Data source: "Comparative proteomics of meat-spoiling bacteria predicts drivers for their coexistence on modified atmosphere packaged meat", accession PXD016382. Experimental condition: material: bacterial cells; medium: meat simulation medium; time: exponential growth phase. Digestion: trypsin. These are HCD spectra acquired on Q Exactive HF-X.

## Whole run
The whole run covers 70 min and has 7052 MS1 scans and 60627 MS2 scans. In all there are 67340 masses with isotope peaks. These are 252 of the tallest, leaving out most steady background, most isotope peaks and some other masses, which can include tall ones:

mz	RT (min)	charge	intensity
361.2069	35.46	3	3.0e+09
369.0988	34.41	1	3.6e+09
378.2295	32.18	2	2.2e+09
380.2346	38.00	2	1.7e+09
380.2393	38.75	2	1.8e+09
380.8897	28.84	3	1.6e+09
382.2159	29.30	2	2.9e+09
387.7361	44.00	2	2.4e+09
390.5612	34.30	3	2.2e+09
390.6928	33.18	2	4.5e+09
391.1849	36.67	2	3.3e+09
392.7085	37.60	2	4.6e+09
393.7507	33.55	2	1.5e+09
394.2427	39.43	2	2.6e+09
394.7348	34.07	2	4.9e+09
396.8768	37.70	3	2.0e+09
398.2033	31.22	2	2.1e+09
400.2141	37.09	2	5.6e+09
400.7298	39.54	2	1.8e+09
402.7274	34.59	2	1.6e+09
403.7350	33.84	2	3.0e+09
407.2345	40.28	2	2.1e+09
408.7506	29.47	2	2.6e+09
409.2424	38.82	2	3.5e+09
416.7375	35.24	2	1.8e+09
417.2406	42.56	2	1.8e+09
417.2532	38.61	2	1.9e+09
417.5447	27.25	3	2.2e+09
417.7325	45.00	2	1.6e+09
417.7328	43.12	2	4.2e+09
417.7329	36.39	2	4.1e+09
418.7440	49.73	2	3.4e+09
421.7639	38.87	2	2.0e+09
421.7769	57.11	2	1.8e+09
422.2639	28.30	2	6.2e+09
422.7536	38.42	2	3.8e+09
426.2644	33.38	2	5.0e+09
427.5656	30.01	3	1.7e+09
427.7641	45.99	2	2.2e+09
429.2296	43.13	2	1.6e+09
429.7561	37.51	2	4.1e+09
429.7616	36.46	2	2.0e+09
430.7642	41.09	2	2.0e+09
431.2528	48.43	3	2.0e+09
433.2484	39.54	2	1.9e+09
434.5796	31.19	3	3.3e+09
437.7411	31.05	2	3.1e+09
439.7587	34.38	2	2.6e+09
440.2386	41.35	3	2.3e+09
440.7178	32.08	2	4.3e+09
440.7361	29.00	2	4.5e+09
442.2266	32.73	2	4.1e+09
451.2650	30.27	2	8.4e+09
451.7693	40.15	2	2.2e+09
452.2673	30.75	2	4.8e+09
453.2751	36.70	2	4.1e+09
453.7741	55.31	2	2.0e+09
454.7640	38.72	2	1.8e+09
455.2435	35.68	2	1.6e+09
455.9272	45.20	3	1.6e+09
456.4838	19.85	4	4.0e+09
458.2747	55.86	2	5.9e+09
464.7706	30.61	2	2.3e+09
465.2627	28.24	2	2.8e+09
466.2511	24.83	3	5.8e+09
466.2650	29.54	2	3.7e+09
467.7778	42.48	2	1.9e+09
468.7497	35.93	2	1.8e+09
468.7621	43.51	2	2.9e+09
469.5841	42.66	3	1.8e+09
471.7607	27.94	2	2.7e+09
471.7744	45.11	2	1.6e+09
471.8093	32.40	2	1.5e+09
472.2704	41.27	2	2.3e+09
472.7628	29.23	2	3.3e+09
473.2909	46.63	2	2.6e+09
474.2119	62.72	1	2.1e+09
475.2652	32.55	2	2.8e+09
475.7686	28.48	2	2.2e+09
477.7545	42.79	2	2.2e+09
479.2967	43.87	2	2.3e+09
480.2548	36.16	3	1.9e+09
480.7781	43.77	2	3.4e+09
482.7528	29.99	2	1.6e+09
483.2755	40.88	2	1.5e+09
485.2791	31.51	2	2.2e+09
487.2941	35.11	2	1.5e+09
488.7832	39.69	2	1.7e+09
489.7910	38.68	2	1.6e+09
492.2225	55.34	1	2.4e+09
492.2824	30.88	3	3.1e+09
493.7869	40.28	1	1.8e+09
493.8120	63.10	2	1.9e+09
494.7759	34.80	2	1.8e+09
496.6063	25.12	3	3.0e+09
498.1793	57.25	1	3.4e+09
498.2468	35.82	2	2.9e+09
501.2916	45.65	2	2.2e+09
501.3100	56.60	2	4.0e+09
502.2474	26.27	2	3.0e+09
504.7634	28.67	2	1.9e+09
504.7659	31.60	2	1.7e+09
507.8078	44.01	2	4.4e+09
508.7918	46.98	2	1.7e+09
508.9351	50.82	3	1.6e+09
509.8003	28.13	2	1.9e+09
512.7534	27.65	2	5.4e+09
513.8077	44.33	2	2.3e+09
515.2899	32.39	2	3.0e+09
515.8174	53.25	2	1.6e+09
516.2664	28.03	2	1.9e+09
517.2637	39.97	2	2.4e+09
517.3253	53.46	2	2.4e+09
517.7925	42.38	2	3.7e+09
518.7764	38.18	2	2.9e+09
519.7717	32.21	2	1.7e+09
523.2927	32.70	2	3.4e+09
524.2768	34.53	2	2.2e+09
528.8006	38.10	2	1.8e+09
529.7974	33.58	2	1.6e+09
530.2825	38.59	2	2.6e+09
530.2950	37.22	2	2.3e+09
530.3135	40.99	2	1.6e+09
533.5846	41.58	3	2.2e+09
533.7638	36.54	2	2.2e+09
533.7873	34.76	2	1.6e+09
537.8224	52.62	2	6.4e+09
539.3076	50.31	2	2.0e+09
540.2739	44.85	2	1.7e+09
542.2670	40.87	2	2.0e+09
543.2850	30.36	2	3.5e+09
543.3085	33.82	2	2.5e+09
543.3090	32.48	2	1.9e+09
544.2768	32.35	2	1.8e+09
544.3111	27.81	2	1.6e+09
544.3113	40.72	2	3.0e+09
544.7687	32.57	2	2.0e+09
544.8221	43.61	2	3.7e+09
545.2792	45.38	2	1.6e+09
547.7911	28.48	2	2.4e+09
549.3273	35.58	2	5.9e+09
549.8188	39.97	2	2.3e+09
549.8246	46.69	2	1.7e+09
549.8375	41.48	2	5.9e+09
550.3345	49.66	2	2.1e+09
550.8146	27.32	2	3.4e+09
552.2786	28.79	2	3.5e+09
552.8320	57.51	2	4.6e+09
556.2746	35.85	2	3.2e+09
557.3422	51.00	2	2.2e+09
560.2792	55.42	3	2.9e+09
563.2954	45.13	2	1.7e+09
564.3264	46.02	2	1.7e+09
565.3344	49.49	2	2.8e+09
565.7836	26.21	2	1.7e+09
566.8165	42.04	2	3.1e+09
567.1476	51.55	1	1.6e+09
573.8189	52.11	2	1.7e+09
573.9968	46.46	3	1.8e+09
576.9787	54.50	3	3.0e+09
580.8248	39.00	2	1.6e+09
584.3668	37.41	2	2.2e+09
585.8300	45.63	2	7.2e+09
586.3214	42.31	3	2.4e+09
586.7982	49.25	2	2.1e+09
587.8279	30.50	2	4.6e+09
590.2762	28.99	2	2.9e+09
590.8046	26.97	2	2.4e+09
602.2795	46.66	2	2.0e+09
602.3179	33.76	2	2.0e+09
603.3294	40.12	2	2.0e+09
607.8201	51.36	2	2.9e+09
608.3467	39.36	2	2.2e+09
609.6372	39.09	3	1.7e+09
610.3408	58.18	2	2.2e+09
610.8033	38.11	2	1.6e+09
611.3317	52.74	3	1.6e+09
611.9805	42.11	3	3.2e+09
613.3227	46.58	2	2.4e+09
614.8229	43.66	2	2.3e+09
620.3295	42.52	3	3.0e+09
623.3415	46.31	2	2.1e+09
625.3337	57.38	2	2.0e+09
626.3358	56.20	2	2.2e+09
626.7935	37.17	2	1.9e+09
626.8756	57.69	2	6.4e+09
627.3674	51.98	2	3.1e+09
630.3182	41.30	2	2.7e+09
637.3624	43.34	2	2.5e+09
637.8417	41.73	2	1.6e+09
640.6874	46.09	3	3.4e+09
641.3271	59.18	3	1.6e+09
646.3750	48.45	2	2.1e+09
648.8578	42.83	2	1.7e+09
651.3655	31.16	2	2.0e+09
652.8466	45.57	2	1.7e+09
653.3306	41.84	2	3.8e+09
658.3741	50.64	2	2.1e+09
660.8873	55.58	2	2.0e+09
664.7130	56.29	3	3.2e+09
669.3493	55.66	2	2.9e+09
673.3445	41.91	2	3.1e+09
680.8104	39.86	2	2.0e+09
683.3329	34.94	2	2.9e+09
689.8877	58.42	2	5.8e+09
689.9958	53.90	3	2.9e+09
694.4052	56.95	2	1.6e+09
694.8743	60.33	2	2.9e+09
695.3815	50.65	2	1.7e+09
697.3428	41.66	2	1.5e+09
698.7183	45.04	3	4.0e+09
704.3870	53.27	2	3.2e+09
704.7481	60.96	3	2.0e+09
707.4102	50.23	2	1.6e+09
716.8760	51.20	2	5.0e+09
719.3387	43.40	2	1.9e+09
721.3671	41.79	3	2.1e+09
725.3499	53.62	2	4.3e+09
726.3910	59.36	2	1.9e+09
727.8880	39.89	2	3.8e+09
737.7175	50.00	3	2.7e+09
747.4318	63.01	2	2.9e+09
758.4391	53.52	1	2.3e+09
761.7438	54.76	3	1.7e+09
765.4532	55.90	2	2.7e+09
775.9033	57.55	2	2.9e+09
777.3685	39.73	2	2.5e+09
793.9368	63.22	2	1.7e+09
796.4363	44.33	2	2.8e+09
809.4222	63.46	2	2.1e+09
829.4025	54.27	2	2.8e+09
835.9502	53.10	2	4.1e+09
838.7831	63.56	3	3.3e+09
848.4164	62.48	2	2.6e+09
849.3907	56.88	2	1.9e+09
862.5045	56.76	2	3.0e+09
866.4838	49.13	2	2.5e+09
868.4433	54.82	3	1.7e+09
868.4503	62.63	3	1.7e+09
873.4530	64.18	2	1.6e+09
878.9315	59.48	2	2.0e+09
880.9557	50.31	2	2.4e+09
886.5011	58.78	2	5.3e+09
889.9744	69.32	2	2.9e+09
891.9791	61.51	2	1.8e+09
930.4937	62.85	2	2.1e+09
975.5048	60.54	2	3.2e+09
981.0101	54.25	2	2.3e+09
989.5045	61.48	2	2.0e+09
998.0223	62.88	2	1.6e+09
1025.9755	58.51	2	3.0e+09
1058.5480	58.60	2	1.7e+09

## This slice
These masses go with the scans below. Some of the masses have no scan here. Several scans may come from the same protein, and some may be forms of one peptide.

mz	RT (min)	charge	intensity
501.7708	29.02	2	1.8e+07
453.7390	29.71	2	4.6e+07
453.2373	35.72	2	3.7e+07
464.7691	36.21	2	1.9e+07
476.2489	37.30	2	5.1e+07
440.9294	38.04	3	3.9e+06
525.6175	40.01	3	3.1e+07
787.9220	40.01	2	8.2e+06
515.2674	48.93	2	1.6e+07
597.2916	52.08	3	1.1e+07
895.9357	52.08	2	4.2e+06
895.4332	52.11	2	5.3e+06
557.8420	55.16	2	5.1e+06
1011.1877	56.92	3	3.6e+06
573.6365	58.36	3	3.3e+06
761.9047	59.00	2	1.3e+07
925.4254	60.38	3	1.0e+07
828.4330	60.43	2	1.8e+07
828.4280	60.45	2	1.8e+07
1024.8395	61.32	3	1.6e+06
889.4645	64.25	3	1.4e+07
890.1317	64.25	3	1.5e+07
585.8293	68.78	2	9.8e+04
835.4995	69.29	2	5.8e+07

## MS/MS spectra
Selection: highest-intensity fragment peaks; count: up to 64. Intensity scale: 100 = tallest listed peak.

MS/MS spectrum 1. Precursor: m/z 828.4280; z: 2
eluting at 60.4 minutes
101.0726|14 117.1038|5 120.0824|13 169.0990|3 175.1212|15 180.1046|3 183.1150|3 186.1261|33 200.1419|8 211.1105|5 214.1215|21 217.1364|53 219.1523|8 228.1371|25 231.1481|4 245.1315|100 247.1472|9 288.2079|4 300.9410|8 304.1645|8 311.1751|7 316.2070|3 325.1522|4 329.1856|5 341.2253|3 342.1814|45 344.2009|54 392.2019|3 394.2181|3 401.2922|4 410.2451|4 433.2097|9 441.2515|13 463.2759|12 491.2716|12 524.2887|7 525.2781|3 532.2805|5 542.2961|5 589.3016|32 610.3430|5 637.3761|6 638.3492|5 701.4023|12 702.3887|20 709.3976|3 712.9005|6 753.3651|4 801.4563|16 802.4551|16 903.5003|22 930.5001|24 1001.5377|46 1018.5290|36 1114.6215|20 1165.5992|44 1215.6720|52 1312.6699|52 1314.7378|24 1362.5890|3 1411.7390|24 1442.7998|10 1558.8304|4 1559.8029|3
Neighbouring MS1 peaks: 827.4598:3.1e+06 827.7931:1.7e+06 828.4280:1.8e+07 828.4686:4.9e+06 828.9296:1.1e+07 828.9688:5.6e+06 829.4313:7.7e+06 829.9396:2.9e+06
Interpreted peaks:
  175.1212 y1
  288.2079 y2
  401.2922 y3
  701.4023 y6
  802.4551 y7
  903.5003 y8
  1018.5290 y9
  1165.5992 y10
  1312.6699 y11
  1411.7390 y12
  245.1315 b2
  344.2009 b3
  491.2716 b4
  753.3651 b6
  217.1364 a2
  316.2070 a3
  463.2759 a4
  219.1523 internal FV-CO
  247.1472 internal FV
  394.2181 internal FVF
  120.0824 imm. F
Best hit: PFVFFDTTGNEIIR
Certainty: probable, 90%
Source protein: Acyl-ACP thioesterase (KII88_08785, A0AB35G1A9)

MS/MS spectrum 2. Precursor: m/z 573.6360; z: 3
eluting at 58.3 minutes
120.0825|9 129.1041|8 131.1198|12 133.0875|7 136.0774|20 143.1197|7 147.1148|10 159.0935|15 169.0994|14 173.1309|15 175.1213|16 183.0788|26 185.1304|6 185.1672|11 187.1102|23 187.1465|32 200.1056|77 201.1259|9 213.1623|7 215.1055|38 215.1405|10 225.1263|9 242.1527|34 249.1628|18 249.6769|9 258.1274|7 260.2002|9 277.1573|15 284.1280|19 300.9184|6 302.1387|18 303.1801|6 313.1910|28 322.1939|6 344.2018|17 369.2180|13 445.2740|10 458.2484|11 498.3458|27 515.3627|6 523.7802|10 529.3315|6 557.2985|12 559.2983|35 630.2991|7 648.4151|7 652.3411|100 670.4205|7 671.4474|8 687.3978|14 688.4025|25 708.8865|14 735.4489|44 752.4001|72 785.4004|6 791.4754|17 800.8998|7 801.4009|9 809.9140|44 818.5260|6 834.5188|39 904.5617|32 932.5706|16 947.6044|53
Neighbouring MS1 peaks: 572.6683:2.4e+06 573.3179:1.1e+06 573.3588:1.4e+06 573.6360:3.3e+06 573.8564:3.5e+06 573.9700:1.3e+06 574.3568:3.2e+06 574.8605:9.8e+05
Interpreted peaks:
  175.1213 y1
  687.3978 y5
  344.2018 y5²⁺
  523.7802 y8²⁺
  559.2983 y9²⁺
  652.3411 y10²⁺
  708.8865 y11²⁺
  752.4001 y12²⁺
  809.9140 y13²⁺
  215.1055 b2
  302.1387 b3
  785.4004 y6-NH3
  801.4009 y13-NH3²⁺
  284.1280 b3-H2O
  187.1102 a2
  458.2484 internal SIWA
  159.0935 imm. W
  688.4025 y5 isotope
Best hit: VDSIWAMIDIENRR with an M+1 precursor
Certainty: confident, 99%
Source protein: Acyl-ACP thioesterase (KII88_08785, A0AB35G1A9)

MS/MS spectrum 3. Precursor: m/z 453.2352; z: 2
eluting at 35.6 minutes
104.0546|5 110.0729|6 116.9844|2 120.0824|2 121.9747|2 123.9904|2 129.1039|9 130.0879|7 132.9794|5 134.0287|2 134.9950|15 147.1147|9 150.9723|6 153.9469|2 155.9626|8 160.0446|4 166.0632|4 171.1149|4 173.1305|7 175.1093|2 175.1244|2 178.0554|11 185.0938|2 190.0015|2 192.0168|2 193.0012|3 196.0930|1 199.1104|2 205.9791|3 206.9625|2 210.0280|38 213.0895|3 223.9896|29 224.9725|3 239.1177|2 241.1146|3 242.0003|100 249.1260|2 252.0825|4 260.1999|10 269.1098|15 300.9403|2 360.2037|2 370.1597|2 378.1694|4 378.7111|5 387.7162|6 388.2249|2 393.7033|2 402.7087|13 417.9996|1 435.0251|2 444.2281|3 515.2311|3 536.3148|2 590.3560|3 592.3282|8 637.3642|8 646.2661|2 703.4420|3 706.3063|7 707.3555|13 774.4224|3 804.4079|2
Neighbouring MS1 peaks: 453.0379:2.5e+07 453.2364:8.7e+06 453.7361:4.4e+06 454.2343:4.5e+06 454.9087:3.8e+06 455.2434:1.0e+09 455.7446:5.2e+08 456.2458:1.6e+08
Interpreted peaks:
  147.1147 y1
  260.1999 y2
  536.3148 y4
  637.3642 y5
  774.4224 y6
  387.7162 y6²⁺
  269.1098 b2
  370.1597 b3
  129.1039 y1-H2O
  130.0879 y1-NH3
  378.7111 y6-H2O²⁺
  241.1146 a2
  444.2281 prec-H2O²⁺
  104.0546 imm. M
  110.0729 imm. H
  120.0824 imm. F
Best hit: MHTFEIK
Certainty: confident, 99%
Source protein: Acyl-ACP thioesterase (KII88_08785, A0AB35G1A9)

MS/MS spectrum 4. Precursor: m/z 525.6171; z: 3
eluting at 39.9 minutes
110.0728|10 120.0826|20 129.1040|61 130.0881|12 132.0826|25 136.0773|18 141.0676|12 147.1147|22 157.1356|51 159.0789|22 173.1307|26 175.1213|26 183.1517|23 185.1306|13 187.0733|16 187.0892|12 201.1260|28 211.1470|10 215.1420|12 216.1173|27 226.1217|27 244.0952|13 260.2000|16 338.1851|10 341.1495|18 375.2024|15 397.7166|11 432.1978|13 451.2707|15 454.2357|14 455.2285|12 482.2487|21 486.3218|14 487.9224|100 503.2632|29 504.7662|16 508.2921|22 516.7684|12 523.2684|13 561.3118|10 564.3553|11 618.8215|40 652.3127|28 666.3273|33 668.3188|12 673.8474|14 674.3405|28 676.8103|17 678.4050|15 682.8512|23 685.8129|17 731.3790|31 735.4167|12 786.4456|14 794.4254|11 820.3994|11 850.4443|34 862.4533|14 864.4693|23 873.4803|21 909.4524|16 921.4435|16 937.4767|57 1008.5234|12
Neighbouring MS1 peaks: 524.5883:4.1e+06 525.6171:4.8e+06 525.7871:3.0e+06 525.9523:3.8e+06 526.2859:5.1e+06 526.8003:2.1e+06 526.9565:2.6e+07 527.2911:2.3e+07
Interpreted peaks:
  175.1213 y1
  375.2024 y3
  503.2632 y4
  666.3273 y5
  794.4254 y6
  397.7166 y6²⁺
  909.4524 y7
  455.2285 y7²⁺
  1008.5234 y8
  504.7662 y8²⁺
  561.3118 y9²⁺
  618.8215 y10²⁺
  682.8512 y11²⁺
  731.3790 y12²⁺
  487.9224 y12³⁺
  211.1470 b2
  454.2357 b4
  673.8474 y11-H2O²⁺
  674.3405 y11-NH3²⁺
  183.1517 a2
  341.1495 internal PQD
  136.0773 imm. Y
Best hit: LPQDIVDKYQAER
Certainty: confident, 99%
Source protein: Acyl-ACP thioesterase (KII88_08785, A0AB35G1A9)

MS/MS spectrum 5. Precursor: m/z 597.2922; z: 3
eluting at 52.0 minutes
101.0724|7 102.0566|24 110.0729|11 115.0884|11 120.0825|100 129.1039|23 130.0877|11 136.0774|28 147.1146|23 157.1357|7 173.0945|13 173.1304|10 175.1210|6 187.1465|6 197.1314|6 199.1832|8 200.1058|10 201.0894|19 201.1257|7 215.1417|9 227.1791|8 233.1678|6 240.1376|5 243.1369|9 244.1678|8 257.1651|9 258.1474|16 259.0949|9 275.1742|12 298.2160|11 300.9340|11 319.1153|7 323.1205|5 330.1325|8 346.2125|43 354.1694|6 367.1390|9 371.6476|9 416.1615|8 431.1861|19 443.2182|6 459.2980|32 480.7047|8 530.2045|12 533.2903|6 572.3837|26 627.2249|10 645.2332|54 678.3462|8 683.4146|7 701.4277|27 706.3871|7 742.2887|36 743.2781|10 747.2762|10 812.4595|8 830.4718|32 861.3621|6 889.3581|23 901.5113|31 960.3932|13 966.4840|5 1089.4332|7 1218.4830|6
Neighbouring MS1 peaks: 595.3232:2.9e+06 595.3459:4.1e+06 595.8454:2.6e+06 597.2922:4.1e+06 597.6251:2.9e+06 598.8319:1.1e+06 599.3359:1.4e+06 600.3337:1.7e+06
Interpreted peaks:
  147.1146 y1
  275.1742 y2
  346.2125 y3
  459.2980 y4
  572.3837 y5
  701.4277 y6
  830.4718 y7
  901.5113 y8
  416.1615 b3
  530.2045 b4
  645.2332 b5
  323.1205 b5²⁺
  742.2887 b6
  371.6476 b6²⁺
  889.3581 b7
  960.3932 b8
  480.7047 b8²⁺
  1089.4332 b9
  1218.4830 b10
  129.1039 y1-H2O
  130.0877 y1-NH3
  257.1651 y2-H2O
  258.1474 y2-NH3
  683.4146 y6-H2O
  812.4595 y7-H2O
  627.2249 b5-H2O
  861.3621 a7
  173.0945 internal AE-CO
  199.1832 internal LL-CO
  200.1058 internal AQ
  201.0894 internal AE
  215.1417 internal EL-CO
  227.1791 internal LL
  243.1369 internal EL
  259.0949 internal EE
  298.2160 internal LLA
  330.1325 internal AEE
  367.1390 internal HND
  443.2182 internal AEEL
  101.0724 imm. Q
  102.0566 imm. E
  110.0729 imm. H
  120.0825 imm. F
  136.0774 imm. Y
Best hit: DYHNDPFAEELLAQK
Certainty: confident, 99%
Source protein: Competence protein ComE (KIJ07_03250, A0ABS7V3B3)

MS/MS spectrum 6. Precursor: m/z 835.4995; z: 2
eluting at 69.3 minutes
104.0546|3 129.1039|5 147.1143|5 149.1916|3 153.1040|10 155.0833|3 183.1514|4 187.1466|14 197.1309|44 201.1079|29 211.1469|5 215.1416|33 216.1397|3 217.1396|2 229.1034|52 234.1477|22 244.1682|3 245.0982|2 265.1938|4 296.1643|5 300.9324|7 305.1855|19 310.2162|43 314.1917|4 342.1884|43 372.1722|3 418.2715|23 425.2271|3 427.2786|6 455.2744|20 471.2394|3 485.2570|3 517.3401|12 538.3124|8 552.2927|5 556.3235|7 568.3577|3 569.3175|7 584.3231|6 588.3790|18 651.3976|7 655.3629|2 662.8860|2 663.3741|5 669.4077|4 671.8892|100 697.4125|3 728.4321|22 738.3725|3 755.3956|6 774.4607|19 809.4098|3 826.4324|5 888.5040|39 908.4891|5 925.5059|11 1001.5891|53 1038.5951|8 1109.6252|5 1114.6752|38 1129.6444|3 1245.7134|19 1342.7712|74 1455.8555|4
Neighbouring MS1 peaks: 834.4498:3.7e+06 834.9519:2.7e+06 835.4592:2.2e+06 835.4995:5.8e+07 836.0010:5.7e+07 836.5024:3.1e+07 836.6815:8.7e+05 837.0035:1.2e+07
Interpreted peaks:
  147.1143 y1
  234.1477 y2
  305.1855 y3
  418.2715 y4
  517.3401 y5
  588.3790 y6
  774.4607 y7
  888.5040 y8
  1001.5891 y9
  1114.6752 y10
  1245.7134 y11
  1342.7712 y12
  671.8892 y12²⁺
  1455.8555 y13
  728.4321 y13²⁺
  215.1416 b2
  556.3235 b5
  669.4077 b6
  129.1039 y1-H2O
  216.1397 y2-H2O
  662.8860 y12-H2O²⁺
  663.3741 y12-NH3²⁺
  197.1309 b2-H2O
  310.2162 b3-H2O
  538.3124 b5-H2O
  651.3976 b6-H2O
  187.1466 a2
  183.1514 internal LP-CO
  201.1079 internal PM-CO
  211.1469 internal LP
  229.1034 internal PM
  342.1884 internal LPM
  372.1722 internal NWA
  455.2744 internal LPMI
  471.2394 internal NWAV
  485.2570 internal LNWA
  569.3175 internal PMILN
  755.3956 internal PMILNW
  104.0546 imm. M
Best hit: LTLPMILNWAVLASK
Certainty: confident, 99%
Source protein: Acyl-ACP thioesterase (KII88_08785, A0AB35G1A9)

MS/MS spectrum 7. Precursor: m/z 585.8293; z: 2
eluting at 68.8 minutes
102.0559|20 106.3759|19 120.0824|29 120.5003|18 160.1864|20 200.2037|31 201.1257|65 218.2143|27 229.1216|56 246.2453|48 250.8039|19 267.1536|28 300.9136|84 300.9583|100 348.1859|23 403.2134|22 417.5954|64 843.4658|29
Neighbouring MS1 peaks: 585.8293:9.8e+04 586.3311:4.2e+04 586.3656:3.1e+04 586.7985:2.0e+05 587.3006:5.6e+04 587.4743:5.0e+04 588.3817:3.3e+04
Interpreted peaks: no ion series assigned
Best hit: not identified

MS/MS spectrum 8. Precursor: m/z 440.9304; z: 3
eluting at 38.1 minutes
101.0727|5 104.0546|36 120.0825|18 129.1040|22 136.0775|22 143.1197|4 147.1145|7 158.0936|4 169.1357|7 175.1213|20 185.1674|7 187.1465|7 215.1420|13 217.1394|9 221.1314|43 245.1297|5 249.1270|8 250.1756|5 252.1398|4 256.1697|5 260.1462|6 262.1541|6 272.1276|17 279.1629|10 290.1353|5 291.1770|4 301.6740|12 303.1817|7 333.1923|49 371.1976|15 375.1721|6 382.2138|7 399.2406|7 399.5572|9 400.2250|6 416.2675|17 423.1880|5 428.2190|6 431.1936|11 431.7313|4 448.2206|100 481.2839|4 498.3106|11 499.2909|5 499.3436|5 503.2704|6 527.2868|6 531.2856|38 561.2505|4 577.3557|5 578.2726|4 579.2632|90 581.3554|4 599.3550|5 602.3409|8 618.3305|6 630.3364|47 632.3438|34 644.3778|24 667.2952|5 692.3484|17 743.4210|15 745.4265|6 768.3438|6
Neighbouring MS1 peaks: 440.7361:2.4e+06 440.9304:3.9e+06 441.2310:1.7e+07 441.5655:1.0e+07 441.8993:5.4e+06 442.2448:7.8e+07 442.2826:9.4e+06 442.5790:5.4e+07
Interpreted peaks: no ion series assigned
Best hit: no reliable match

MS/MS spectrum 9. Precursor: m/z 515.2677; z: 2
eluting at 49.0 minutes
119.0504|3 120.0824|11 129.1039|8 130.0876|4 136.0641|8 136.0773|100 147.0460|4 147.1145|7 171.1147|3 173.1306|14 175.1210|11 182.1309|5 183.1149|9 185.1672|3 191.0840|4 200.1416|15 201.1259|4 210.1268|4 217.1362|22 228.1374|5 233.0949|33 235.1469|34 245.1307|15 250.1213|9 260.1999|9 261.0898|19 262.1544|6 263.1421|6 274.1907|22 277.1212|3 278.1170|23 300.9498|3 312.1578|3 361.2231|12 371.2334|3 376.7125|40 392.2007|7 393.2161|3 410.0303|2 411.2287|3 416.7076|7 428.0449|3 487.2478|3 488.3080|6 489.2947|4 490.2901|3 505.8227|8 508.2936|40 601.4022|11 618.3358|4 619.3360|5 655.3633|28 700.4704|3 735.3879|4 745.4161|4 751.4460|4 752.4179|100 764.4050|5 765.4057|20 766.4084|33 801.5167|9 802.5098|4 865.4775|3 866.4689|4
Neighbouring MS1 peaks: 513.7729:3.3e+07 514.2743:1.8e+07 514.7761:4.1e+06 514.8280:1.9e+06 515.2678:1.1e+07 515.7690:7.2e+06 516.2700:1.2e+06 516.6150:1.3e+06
Interpreted peaks:
  175.1210 y1
  262.1544 y2
  361.2231 y3
  508.2936 y4
  655.3633 y5
  752.4179 y6
  376.7125 y6²⁺
  866.4689 y7
  278.1170 b2
  245.1307 y2-NH3
  735.3879 y6-NH3
  261.0898 b2-NH3
  250.1213 a2
  392.2007 internal PFF
  120.0824 imm. F
  136.0773 imm. Y
Best hit: YNPFFVSR
Certainty: confident, 99%
Source protein: Acyl-ACP thioesterase (KII88_08785, A0AB35G1A9)

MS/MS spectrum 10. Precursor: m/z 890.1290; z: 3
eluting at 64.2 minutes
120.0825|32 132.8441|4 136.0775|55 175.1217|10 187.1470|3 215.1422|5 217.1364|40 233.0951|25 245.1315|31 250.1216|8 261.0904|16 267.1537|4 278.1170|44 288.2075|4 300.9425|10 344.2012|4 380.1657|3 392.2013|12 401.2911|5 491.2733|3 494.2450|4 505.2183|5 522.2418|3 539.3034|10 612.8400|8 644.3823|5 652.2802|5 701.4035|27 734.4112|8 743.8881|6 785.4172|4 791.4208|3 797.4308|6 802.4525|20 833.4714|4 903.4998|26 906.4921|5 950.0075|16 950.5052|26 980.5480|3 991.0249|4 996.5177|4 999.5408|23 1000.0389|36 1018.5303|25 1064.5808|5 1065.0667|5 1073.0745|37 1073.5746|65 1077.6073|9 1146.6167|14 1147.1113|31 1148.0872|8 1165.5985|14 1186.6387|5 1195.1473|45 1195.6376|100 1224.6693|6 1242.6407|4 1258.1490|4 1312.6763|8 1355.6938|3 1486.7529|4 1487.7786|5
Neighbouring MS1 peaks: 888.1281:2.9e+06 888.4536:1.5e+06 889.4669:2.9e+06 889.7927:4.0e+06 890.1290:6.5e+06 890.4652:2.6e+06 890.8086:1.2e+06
Interpreted peaks:
  175.1217 y1
  288.2075 y2
  401.2911 y3
  644.3823 y5
  701.4035 y6
  802.4525 y7
  903.4998 y8
  1018.5303 y9
  1165.5985 y10
  1312.6763 y11
  906.4921 y15²⁺
  950.0075 y16²⁺
  999.5408 y17²⁺
  1073.0745 y18²⁺
  1146.6167 y19²⁺
  1195.1473 y20²⁺
  278.1170 b2
  522.2418 b4
  785.4172 y7-NH3
  991.0249 y17-NH3²⁺
  261.0904 b2-NH3
  505.2183 b4-NH3
  652.2802 b5-NH3
  250.1216 a2
  494.2450 a4
  217.1364 internal PF-CO
  245.1315 internal PF
  344.2012 internal PFV
  392.2013 internal PFF
  491.2733 internal PFFV
  734.4112 internal PFFVSR
  120.0825 imm. F
  136.0775 imm. Y
  950.5052 y16²⁺ isotope
  1000.0389 y17²⁺ isotope
  1073.5746 y18²⁺ isotope
  1147.1113 y19²⁺ isotope
Best hit: YNPFFVSRPFVFFDTTGNEIIR with an M+2 precursor
Certainty: confident, 99%
Source protein: Acyl-ACP thioesterase (KII88_08785, A0AB35G1A9)

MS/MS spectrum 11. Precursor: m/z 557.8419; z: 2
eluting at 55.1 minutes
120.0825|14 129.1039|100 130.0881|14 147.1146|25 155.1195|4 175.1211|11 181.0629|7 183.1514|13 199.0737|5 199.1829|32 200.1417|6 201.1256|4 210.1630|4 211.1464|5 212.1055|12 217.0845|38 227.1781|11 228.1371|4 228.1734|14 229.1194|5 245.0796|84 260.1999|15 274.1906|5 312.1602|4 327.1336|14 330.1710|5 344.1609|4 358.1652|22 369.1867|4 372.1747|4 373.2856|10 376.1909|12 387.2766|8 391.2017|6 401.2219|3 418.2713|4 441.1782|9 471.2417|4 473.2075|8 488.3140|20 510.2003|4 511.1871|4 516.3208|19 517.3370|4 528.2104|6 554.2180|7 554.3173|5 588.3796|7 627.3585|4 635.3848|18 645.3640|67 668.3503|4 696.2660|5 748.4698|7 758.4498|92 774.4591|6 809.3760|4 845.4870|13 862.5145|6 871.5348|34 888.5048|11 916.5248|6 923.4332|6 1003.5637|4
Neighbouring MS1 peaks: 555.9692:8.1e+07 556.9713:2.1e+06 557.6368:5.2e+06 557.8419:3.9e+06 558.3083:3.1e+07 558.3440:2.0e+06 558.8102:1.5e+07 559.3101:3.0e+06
Relative to scan 6, the neutral mass is about 555.32 Da lighter. Shared peaks include that scan's y1, y4, y5, y6, y7 and y8.
Interpreted peaks:
  147.1146 y1
  418.2713 y4
  517.3370 y5
  588.3796 y6
  774.4591 y7
  888.5048 y8
  227.1781 b2
  129.1039 y1-H2O
  130.0881 y1-NH3
  199.1829 a2
Best hit: ILNWAVLASK
Certainty: probable, 90%
Source protein: Acyl-ACP thioesterase (KII88_08785, A0AB35G1A9)

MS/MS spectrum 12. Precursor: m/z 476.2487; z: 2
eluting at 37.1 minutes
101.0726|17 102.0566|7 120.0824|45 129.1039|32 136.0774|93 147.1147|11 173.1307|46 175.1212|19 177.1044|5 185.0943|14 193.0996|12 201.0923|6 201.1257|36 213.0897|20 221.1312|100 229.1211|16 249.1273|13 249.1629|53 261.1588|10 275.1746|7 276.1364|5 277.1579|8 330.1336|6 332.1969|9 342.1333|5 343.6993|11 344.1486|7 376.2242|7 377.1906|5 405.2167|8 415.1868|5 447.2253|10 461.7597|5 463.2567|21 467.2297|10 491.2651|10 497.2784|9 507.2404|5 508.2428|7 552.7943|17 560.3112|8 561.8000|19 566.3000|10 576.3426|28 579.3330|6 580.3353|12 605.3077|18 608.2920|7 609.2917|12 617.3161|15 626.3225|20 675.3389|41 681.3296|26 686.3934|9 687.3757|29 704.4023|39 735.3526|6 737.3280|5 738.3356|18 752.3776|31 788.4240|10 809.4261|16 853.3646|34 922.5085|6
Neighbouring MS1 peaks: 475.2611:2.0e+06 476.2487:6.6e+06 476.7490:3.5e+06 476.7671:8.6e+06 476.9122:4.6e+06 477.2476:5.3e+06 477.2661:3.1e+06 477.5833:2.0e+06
Interpreted peaks:
  147.1147 y1
  261.1588 y2
  332.1969 y3
  447.2253 y4
  560.3112 y5
  675.3389 y6
  788.4240 y7
  277.1579 b2
  129.1039 y1-H2O
  249.1629 a2
  344.1486 internal DID
  415.1868 internal DIDA
  136.0774 imm. Y
Best hit: YLDIDANK
Certainty: confident, 99%
Source protein: Acyl-ACP thioesterase (KII88_08785, A0AB35G1A9)
Probable co-eluting peptide: TFQLSTGAK [z=2] - b2 249.1273, y3 275.1746, y4 376.2242, y5 463.2567, y6 576.3426, y7 704.4023

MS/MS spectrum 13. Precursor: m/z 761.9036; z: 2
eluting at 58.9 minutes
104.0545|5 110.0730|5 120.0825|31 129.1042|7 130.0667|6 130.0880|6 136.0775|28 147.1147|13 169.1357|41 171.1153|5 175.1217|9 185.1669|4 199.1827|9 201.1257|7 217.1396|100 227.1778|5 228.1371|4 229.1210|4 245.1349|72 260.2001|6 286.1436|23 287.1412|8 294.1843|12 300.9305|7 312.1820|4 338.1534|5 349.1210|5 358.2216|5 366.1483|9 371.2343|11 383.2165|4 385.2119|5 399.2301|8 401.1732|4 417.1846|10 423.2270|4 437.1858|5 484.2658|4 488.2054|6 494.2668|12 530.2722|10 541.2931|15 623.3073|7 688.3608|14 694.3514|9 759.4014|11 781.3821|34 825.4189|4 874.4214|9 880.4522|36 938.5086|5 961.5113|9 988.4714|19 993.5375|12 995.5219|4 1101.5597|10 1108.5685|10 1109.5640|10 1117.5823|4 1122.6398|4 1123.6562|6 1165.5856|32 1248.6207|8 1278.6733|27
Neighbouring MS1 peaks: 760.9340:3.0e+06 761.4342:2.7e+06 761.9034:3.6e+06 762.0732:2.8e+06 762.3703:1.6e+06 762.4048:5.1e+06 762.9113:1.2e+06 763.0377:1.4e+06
Interpreted peaks:
  147.1147 y1
  294.1843 y2
  423.2270 y3
  494.2668 y4
  623.3073 y5
  694.3514 y6
  781.3821 y7
  880.4522 y8
  993.5375 y9
  1108.5685 y10
  1165.5856 y11
  1278.6733 y12
  245.1349 b2
  358.2216 b3
  530.2722 b5
  129.1042 y1-H2O
  130.0880 y1-NH3
  217.1396 a2
  171.1153 internal LG
  201.1257 internal N[Deamidated]I-CO
  229.1210 internal N[Deamidated]I
  286.1436 internal LGN[Deamidated]
  371.2343 internal IVSA
  385.2119 internal GN[Deamidated]IV
  399.2301 internal LGN[Deamidated]I
  401.1732 internal AEAE
  417.1846 internal MLGN[Deamidated]
  104.0545 imm. M
  120.0825 imm. F
  1109.5640 y10 isotope
Best hit: IMLGN[Deamidated]IVSAEAEFK
Certainty: confident, 99%
Source protein: Acyl-ACP thioesterase (KII88_08785, A0AB35G1A9)

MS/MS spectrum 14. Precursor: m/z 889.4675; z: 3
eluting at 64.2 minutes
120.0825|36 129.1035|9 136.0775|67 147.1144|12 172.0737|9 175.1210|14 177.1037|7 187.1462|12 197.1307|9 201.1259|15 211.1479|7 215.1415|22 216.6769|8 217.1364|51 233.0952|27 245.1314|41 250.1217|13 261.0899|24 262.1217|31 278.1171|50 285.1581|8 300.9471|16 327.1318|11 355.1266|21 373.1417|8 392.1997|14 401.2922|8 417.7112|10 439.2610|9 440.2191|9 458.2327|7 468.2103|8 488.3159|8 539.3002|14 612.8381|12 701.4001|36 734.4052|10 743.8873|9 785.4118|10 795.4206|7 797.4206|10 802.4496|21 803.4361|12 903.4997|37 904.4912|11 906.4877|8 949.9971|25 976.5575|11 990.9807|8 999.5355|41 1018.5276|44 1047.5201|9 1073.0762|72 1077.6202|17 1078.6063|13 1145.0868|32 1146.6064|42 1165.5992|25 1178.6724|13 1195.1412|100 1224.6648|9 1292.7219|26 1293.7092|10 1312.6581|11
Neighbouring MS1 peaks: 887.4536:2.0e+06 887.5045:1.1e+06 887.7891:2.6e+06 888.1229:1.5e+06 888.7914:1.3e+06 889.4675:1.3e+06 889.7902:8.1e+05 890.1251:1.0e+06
Compared with scan 1, this peptide measures about 1010.54 Da heavier. The peaks in common include scan 1's y1, y3, y6, y7, y8, y9, y10 and y11.
Interpreted peaks:
  175.1210 y1
  401.2922 y3
  701.4001 y6
  802.4496 y7
  903.4997 y8
  1018.5276 y9
  1165.5992 y10
  1312.6581 y11
  906.4877 y15²⁺
  949.9971 y16²⁺
  999.5355 y17²⁺
  1073.0762 y18²⁺
  1146.6064 y19²⁺
  1195.1412 y20²⁺
  278.1171 b2
  261.0899 b2-NH3
  250.1217 a2
  172.0737 internal GN
  217.1364 internal PF-CO
  245.1314 internal PF
  392.1997 internal PFF
  734.4052 internal PFFVSR
  120.0825 imm. F
  136.0775 imm. Y
Best hit: YNPFFVSRPFVFFDTTGNEIIR
Certainty: confident, 99%
Source protein: Acyl-ACP thioesterase (KII88_08785, A0AB35G1A9)

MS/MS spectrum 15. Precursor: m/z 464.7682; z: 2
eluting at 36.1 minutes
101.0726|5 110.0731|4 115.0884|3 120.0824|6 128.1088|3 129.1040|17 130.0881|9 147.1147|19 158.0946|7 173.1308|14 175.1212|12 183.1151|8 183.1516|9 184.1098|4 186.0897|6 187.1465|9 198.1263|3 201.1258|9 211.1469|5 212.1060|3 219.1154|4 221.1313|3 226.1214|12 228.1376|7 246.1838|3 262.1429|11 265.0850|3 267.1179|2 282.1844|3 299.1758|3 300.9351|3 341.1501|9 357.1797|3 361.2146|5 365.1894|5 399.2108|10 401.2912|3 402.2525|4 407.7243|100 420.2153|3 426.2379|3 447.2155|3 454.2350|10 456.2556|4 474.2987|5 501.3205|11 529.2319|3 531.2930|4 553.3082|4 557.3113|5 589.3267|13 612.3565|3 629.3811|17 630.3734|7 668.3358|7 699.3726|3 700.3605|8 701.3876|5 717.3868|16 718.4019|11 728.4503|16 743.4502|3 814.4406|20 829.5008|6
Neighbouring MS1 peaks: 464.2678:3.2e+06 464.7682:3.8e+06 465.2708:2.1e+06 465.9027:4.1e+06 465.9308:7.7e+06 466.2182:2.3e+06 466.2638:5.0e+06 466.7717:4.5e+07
Interpreted peaks:
  147.1147 y1
  262.1429 y2
  361.2146 y3
  474.2987 y4
  589.3267 y5
  717.3868 y6
  814.4406 y7
  407.7243 y7²⁺
  211.1469 b2
  454.2350 b4
  129.1040 y1-H2O
  130.0881 y1-NH3
  699.3726 y6-H2O
  700.3605 y6-NH3
  399.2108 y7-NH3²⁺
  183.1516 a2
  426.2379 a4
  198.1263 internal PQ-CO
  226.1214 internal PQ
  341.1501 internal PQD
  357.1797 internal QDI
  553.3082 internal PQDIV
  668.3358 internal PQDIVD
  101.0726 imm. Q
Best hit: LPQDIVDK with an M+1 precursor
Certainty: confident, 99%
Source protein: Acyl-ACP thioesterase (KII88_08785, A0AB35G1A9)

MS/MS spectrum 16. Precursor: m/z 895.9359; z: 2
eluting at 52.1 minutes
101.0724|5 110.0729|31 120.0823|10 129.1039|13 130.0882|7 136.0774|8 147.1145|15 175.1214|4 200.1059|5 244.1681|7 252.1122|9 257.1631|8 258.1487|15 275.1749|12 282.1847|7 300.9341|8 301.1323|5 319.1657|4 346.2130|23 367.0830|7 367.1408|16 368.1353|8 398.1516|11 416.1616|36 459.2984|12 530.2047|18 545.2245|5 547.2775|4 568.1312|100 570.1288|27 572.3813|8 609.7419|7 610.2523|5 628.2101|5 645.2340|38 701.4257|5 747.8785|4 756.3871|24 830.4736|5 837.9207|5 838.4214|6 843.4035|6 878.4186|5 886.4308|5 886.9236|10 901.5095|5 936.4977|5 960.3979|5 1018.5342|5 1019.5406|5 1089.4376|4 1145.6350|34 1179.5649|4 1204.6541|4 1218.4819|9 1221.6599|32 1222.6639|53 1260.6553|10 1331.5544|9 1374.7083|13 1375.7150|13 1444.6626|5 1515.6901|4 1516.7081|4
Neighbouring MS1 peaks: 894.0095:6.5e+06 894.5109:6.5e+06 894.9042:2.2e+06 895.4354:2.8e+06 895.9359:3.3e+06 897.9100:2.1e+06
Interpreted peaks:
  147.1145 y1
  275.1749 y2
  346.2130 y3
  459.2984 y4
  572.3813 y5
  701.4257 y6
  830.4736 y7
  901.5095 y8
  1145.6350 y10
  1260.6553 y11
  1374.7083 y12
  756.3871 y13²⁺
  837.9207 y14²⁺
  416.1616 b3
  530.2047 b4
  645.2340 b5
  960.3979 b8
  1089.4376 b9
  545.2245 b9²⁺
  1218.4819 b10
  609.7419 b10²⁺
  1444.6626 b12
  1515.6901 b13
  129.1039 y1-H2O
  130.0882 y1-NH3
  257.1631 y2-H2O
  258.1487 y2-NH3
  747.8785 y13-NH3²⁺
  398.1516 b3-H2O
  628.2101 b5-NH3
  886.4308 prec-H2O²⁺
  886.9236 prec-NH3²⁺
  200.1059 internal AQ
  252.1122 internal HN
  301.1323 internal YH
  367.1408 internal HND
  101.0724 imm. Q
  110.0729 imm. H
  120.0823 imm. F
  136.0774 imm. Y
  838.4214 y14²⁺ isotope
  1375.7150 y12 isotope
Best hit: DYHNDPFAEELLAQK with an M+1 precursor
Certainty: confident, 99%
Source protein: Competence protein ComE (KIJ07_03250, A0ABS7V3B3)

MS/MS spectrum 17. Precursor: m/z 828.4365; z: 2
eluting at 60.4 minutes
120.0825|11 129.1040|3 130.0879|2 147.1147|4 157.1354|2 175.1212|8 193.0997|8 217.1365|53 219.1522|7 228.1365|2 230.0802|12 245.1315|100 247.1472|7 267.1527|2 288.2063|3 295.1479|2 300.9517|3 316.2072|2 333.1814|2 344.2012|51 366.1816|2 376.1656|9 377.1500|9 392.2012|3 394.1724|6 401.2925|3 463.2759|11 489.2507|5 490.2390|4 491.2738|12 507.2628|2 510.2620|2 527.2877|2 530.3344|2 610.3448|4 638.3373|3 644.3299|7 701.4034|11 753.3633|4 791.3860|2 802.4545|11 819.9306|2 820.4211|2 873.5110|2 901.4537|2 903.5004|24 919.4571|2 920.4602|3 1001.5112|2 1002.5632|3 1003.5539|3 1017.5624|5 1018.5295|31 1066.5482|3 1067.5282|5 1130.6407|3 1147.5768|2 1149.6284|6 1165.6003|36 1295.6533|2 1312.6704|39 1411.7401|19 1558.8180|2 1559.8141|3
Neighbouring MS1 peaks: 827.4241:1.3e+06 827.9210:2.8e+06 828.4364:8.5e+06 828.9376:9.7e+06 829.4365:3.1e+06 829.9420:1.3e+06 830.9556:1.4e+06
Same precursor as scan 1 and at about the same time. Shared peaks include that scan's y3, y6, y7, y8, y9, y10, y11 and y12.
Interpreted peaks:
  175.1212 y1
  288.2063 y2
  401.2925 y3
  530.3344 y4
  701.4034 y6
  802.4545 y7
  903.5004 y8
  1018.5295 y9
  1165.6003 y10
  1312.6704 y11
  1411.7401 y12
  1558.8180 y13
  245.1315 b2
  344.2012 b3
  491.2738 b4
  638.3373 b5
  753.3633 b6
  1001.5112 y9-NH3
  1295.6533 y11-NH3
  217.1365 a2
  316.2072 a3
  463.2759 a4
  610.3448 a5
  219.1522 internal FV-CO
  247.1472 internal FV
  267.1527 internal FF-CO
  295.1479 internal FF
  120.0825 imm. F
  1559.8141 y13 isotope
Best hit: PFVFFDTTGNEIIR
Certainty: confident, 99%
Source protein: Acyl-ACP thioesterase (KII88_08785, A0AB35G1A9)

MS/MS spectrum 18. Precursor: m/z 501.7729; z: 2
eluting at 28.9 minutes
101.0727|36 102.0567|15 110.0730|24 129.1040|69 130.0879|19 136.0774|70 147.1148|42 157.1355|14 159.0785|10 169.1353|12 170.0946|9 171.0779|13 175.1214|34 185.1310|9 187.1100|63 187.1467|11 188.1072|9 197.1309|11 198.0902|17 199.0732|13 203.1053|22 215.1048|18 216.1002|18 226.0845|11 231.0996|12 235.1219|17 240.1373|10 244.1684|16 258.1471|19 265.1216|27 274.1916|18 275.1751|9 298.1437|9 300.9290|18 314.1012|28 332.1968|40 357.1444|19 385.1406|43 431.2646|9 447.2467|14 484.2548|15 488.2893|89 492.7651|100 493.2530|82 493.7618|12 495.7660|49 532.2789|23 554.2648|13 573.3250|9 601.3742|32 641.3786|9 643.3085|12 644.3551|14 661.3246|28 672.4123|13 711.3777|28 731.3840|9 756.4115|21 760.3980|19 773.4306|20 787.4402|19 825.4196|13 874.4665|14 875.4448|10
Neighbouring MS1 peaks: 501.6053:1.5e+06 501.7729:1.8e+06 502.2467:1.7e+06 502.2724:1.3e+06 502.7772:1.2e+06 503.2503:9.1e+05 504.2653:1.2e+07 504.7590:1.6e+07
Interpreted peaks:
  147.1148 y1
  275.1751 y2
  332.1968 y3
  431.2646 y4
  488.2893 y5
  601.3742 y6
  672.4123 y7
  787.4402 y8
  874.4665 y9
  216.1002 b2
  129.1040 y1-H2O
  130.0879 y1-NH3
  258.1471 y2-NH3
  198.0902 b2-H2O
  199.0732 b2-NH3
  314.1012 b3-NH3
  385.1406 b4-NH3
  554.2648 b6-H2O
  101.0727 a1
  188.1072 a2
  492.7651 prec-H2O²⁺
  493.2530 prec-NH3²⁺
  157.1355 internal AL-CO
  185.1310 internal AL
Best hit: QSDALGVGQK
Certainty: confident, 99%
Source protein: a variant or close relative of Acyl-ACP thioesterase (KII88_08785, A0AB35G1A9)

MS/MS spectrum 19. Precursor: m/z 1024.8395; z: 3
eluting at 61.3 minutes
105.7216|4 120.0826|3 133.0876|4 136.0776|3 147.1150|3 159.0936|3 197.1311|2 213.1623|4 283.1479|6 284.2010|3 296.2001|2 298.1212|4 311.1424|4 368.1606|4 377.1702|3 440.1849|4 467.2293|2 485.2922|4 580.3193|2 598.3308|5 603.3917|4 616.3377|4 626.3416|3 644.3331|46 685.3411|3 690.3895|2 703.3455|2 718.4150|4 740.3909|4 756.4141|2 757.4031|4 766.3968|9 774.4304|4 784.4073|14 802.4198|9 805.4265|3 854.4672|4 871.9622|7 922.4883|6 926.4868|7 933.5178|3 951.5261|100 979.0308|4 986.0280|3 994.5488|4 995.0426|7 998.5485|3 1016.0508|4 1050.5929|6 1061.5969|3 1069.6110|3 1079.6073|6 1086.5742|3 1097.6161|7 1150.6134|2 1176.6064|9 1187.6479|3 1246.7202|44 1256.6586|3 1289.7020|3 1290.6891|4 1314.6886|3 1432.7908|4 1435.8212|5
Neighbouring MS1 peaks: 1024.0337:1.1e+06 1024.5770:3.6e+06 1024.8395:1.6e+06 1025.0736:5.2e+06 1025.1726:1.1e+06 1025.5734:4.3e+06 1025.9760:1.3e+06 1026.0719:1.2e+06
Interpreted peaks:
  147.1150 y1
  1256.6586 y11
  871.9622 y15²⁺
  922.4883 y16²⁺
  979.0308 y17²⁺
  311.1424 b2
  440.1849 b3
  283.1479 a2
  120.0826 imm. F
  136.0776 imm. Y
  159.0936 imm. W
Best hit: YFEWM[Oxidation]QDVITPEFLSTHEVTDINLK with an M+1 precursor
Certainty: possible, 60%
Not ruled out: YFEWM[Oxidation]Q[Deamidated]DVITPEFLSTHEVTDINLK [unlikely, 15%]; YFEW[Oxidation]MQDVITPEFLSTHEVTDINLK with an M+1 precursor [unlikely, 10%]
Source protein: Acyl-ACP thioesterase (KII88_08785, A0AB35G1A9)

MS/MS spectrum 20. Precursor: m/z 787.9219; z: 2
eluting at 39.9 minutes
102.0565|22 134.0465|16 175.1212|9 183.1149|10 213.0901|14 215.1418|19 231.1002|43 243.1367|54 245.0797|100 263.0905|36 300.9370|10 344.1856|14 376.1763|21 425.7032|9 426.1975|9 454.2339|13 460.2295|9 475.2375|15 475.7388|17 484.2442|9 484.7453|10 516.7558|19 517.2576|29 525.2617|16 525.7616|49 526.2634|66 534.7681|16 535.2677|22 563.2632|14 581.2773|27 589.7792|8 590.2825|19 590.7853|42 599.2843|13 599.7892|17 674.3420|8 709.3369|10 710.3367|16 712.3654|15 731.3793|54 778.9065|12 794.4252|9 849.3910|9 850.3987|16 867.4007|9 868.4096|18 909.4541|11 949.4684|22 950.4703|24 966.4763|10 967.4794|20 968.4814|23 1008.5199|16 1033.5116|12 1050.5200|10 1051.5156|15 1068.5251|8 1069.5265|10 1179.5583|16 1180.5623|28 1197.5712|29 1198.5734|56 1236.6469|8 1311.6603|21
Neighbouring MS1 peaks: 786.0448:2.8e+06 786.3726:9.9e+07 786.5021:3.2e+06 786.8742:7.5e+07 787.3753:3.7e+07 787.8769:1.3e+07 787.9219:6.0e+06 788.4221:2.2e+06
Same neutral mass as scan 4, in a different charge state and at about the same time. The peaks in common include scan 4's b4, y1, y6, y7, y8 and y12²⁺.
Interpreted peaks:
  175.1212 y1
  794.4252 y6
  909.4541 y7
  1008.5199 y8
  1236.6469 y10
  731.3793 y12²⁺
  454.2339 b4
  674.3420 y11-NH3²⁺
  102.0565 imm. E
Best hit: LPQDIVDKYQAER
Certainty: probable, 90%
Source protein: Acyl-ACP thioesterase (KII88_08785, A0AB35G1A9)
Probable co-eluting peptide: EGGHTVGAGTVTEIED [z=2] - y1 134.0465, y2 263.0905, y3 376.1763, b6 581.2773, b8 709.3369, b10 867.4007, b11 966.4763

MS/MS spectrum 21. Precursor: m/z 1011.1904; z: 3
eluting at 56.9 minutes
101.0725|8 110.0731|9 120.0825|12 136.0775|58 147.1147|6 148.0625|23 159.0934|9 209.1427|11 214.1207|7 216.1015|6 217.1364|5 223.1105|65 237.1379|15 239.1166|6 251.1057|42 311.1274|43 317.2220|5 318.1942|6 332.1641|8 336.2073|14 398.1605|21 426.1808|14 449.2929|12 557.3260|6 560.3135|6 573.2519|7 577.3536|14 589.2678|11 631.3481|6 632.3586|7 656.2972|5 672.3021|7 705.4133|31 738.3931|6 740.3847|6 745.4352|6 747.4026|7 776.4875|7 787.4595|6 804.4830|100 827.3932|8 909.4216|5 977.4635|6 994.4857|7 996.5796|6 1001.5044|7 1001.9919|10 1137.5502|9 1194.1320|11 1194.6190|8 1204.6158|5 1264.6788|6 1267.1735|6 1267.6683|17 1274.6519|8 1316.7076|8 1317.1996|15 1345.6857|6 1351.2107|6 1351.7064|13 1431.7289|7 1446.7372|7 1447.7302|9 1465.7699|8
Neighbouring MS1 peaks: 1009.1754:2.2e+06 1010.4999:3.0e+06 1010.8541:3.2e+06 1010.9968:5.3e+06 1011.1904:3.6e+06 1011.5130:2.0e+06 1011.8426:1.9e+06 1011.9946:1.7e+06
Interpreted peaks:
  148.0625 y1
  311.1274 y2
  398.1605 y3
  909.4216 y7
  1446.7372 y25²⁺
  237.1379 b2
  336.2073 b3
  449.2929 b4
  577.3536 b5
  705.4133 b6
  804.4830 b7
  1264.6788 b11
  747.4026 b13²⁺
  1316.7076 b23²⁺
  318.1942 b3-H2O
  787.4595 b7-NH3
  738.3931 b13-H2O²⁺
  1351.2107 b24-H2O²⁺
  1351.7064 b24-NH3²⁺
  209.1427 a2
  776.4875 a7
  216.1015 internal SQ
  223.1105 internal SY-CO
  251.1057 internal SY
  332.1641 internal PFS
  589.2678 internal PFSEQ
  101.0725 imm. Q
  110.0731 imm. H
  120.0825 imm. F
  136.0775 imm. Y
  1317.1996 b23²⁺ isotope
Best hit: HVVLQQVPFSEQTASQIDLHQFVSYE with an M+2 precursor
Certainty: probable, 90%
Not ruled out: HVVLQQVPFSEQTASQ[Deamidated]IDLHQFVSYE with an M+1 precursor [unlikely, 5%]
Source protein: Competence protein ComE (KIJ07_03250, A0ABS7V3B3)

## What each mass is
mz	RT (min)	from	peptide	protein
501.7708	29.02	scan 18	QSDALGVGQK	a variant or close relative of Acyl-ACP thioesterase (A0AB35G1A9)
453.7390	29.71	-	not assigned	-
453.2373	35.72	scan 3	MHTFEIK	Acyl-ACP thioesterase (A0AB35G1A9)
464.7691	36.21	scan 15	LPQDIVDK with an M+1 precursor	Acyl-ACP thioesterase (A0AB35G1A9)
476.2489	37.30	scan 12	YLDIDANK	Acyl-ACP thioesterase (A0AB35G1A9)
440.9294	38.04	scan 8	not assigned	-
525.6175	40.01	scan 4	LPQDIVDKYQAER	Acyl-ACP thioesterase (A0AB35G1A9)
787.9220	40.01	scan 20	LPQDIVDKYQAER	Acyl-ACP thioesterase (A0AB35G1A9)
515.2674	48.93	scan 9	YNPFFVSR	Acyl-ACP thioesterase (A0AB35G1A9)
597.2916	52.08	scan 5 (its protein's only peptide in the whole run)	DYHNDPFAEELLAQK	Competence protein ComE (A0ABS7V3B3) (rests on one peptide)
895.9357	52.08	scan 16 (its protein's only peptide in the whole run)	DYHNDPFAEELLAQK with an M+1 precursor	Competence protein ComE (A0ABS7V3B3) (rests on one peptide)
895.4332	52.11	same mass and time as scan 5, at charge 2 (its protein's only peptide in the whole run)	DYHNDPFAEELLAQK	Competence protein ComE (A0ABS7V3B3) (rests on one peptide)
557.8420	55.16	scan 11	ILNWAVLASK	Acyl-ACP thioesterase (A0AB35G1A9)
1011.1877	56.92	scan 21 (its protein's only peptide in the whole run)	HVVLQQVPFSEQTASQIDLHQFVSYE with an M+2 precursor	Competence protein ComE (A0ABS7V3B3) (rests on one peptide)
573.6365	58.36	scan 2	VDSIWAMIDIENRR with an M+1 precursor	Acyl-ACP thioesterase (A0AB35G1A9)
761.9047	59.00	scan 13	IMLGN[Deamidated]IVSAEAEFK	Acyl-ACP thioesterase (A0AB35G1A9)
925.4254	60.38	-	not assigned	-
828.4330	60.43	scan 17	PFVFFDTTGNEIIR	Acyl-ACP thioesterase (A0AB35G1A9)
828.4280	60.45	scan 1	PFVFFDTTGNEIIR	Acyl-ACP thioesterase (A0AB35G1A9)
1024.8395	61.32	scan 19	YFEWM[Oxidation]QDVITPEFLSTHEVTDINLK with an M+1 precursor (modification uncertain)	Acyl-ACP thioesterase (A0AB35G1A9)
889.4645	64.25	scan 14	YNPFFVSRPFVFFDTTGNEIIR	Acyl-ACP thioesterase (A0AB35G1A9)
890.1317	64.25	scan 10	YNPFFVSRPFVFFDTTGNEIIR with an M+2 precursor	Acyl-ACP thioesterase (A0AB35G1A9)
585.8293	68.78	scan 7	not assigned	-
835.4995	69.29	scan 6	LTLPMILNWAVLASK	Acyl-ACP thioesterase (A0AB35G1A9)

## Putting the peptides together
- Scans 1, 2, 3, 4, 6, 9, 10, 11, 12, 13, 14, 15, 17, 18, 19 and 20: 13 peptides of Acyl-ACP thioesterase (KII88_08785, A0AB35G1A9) or of its close relatives.
- Scans 5, 16 and 21: 2 peptides of Competence protein ComE (KIJ07_03250, A0ABS7V3B3). These scans cover residues 120-160 of its 160 residues.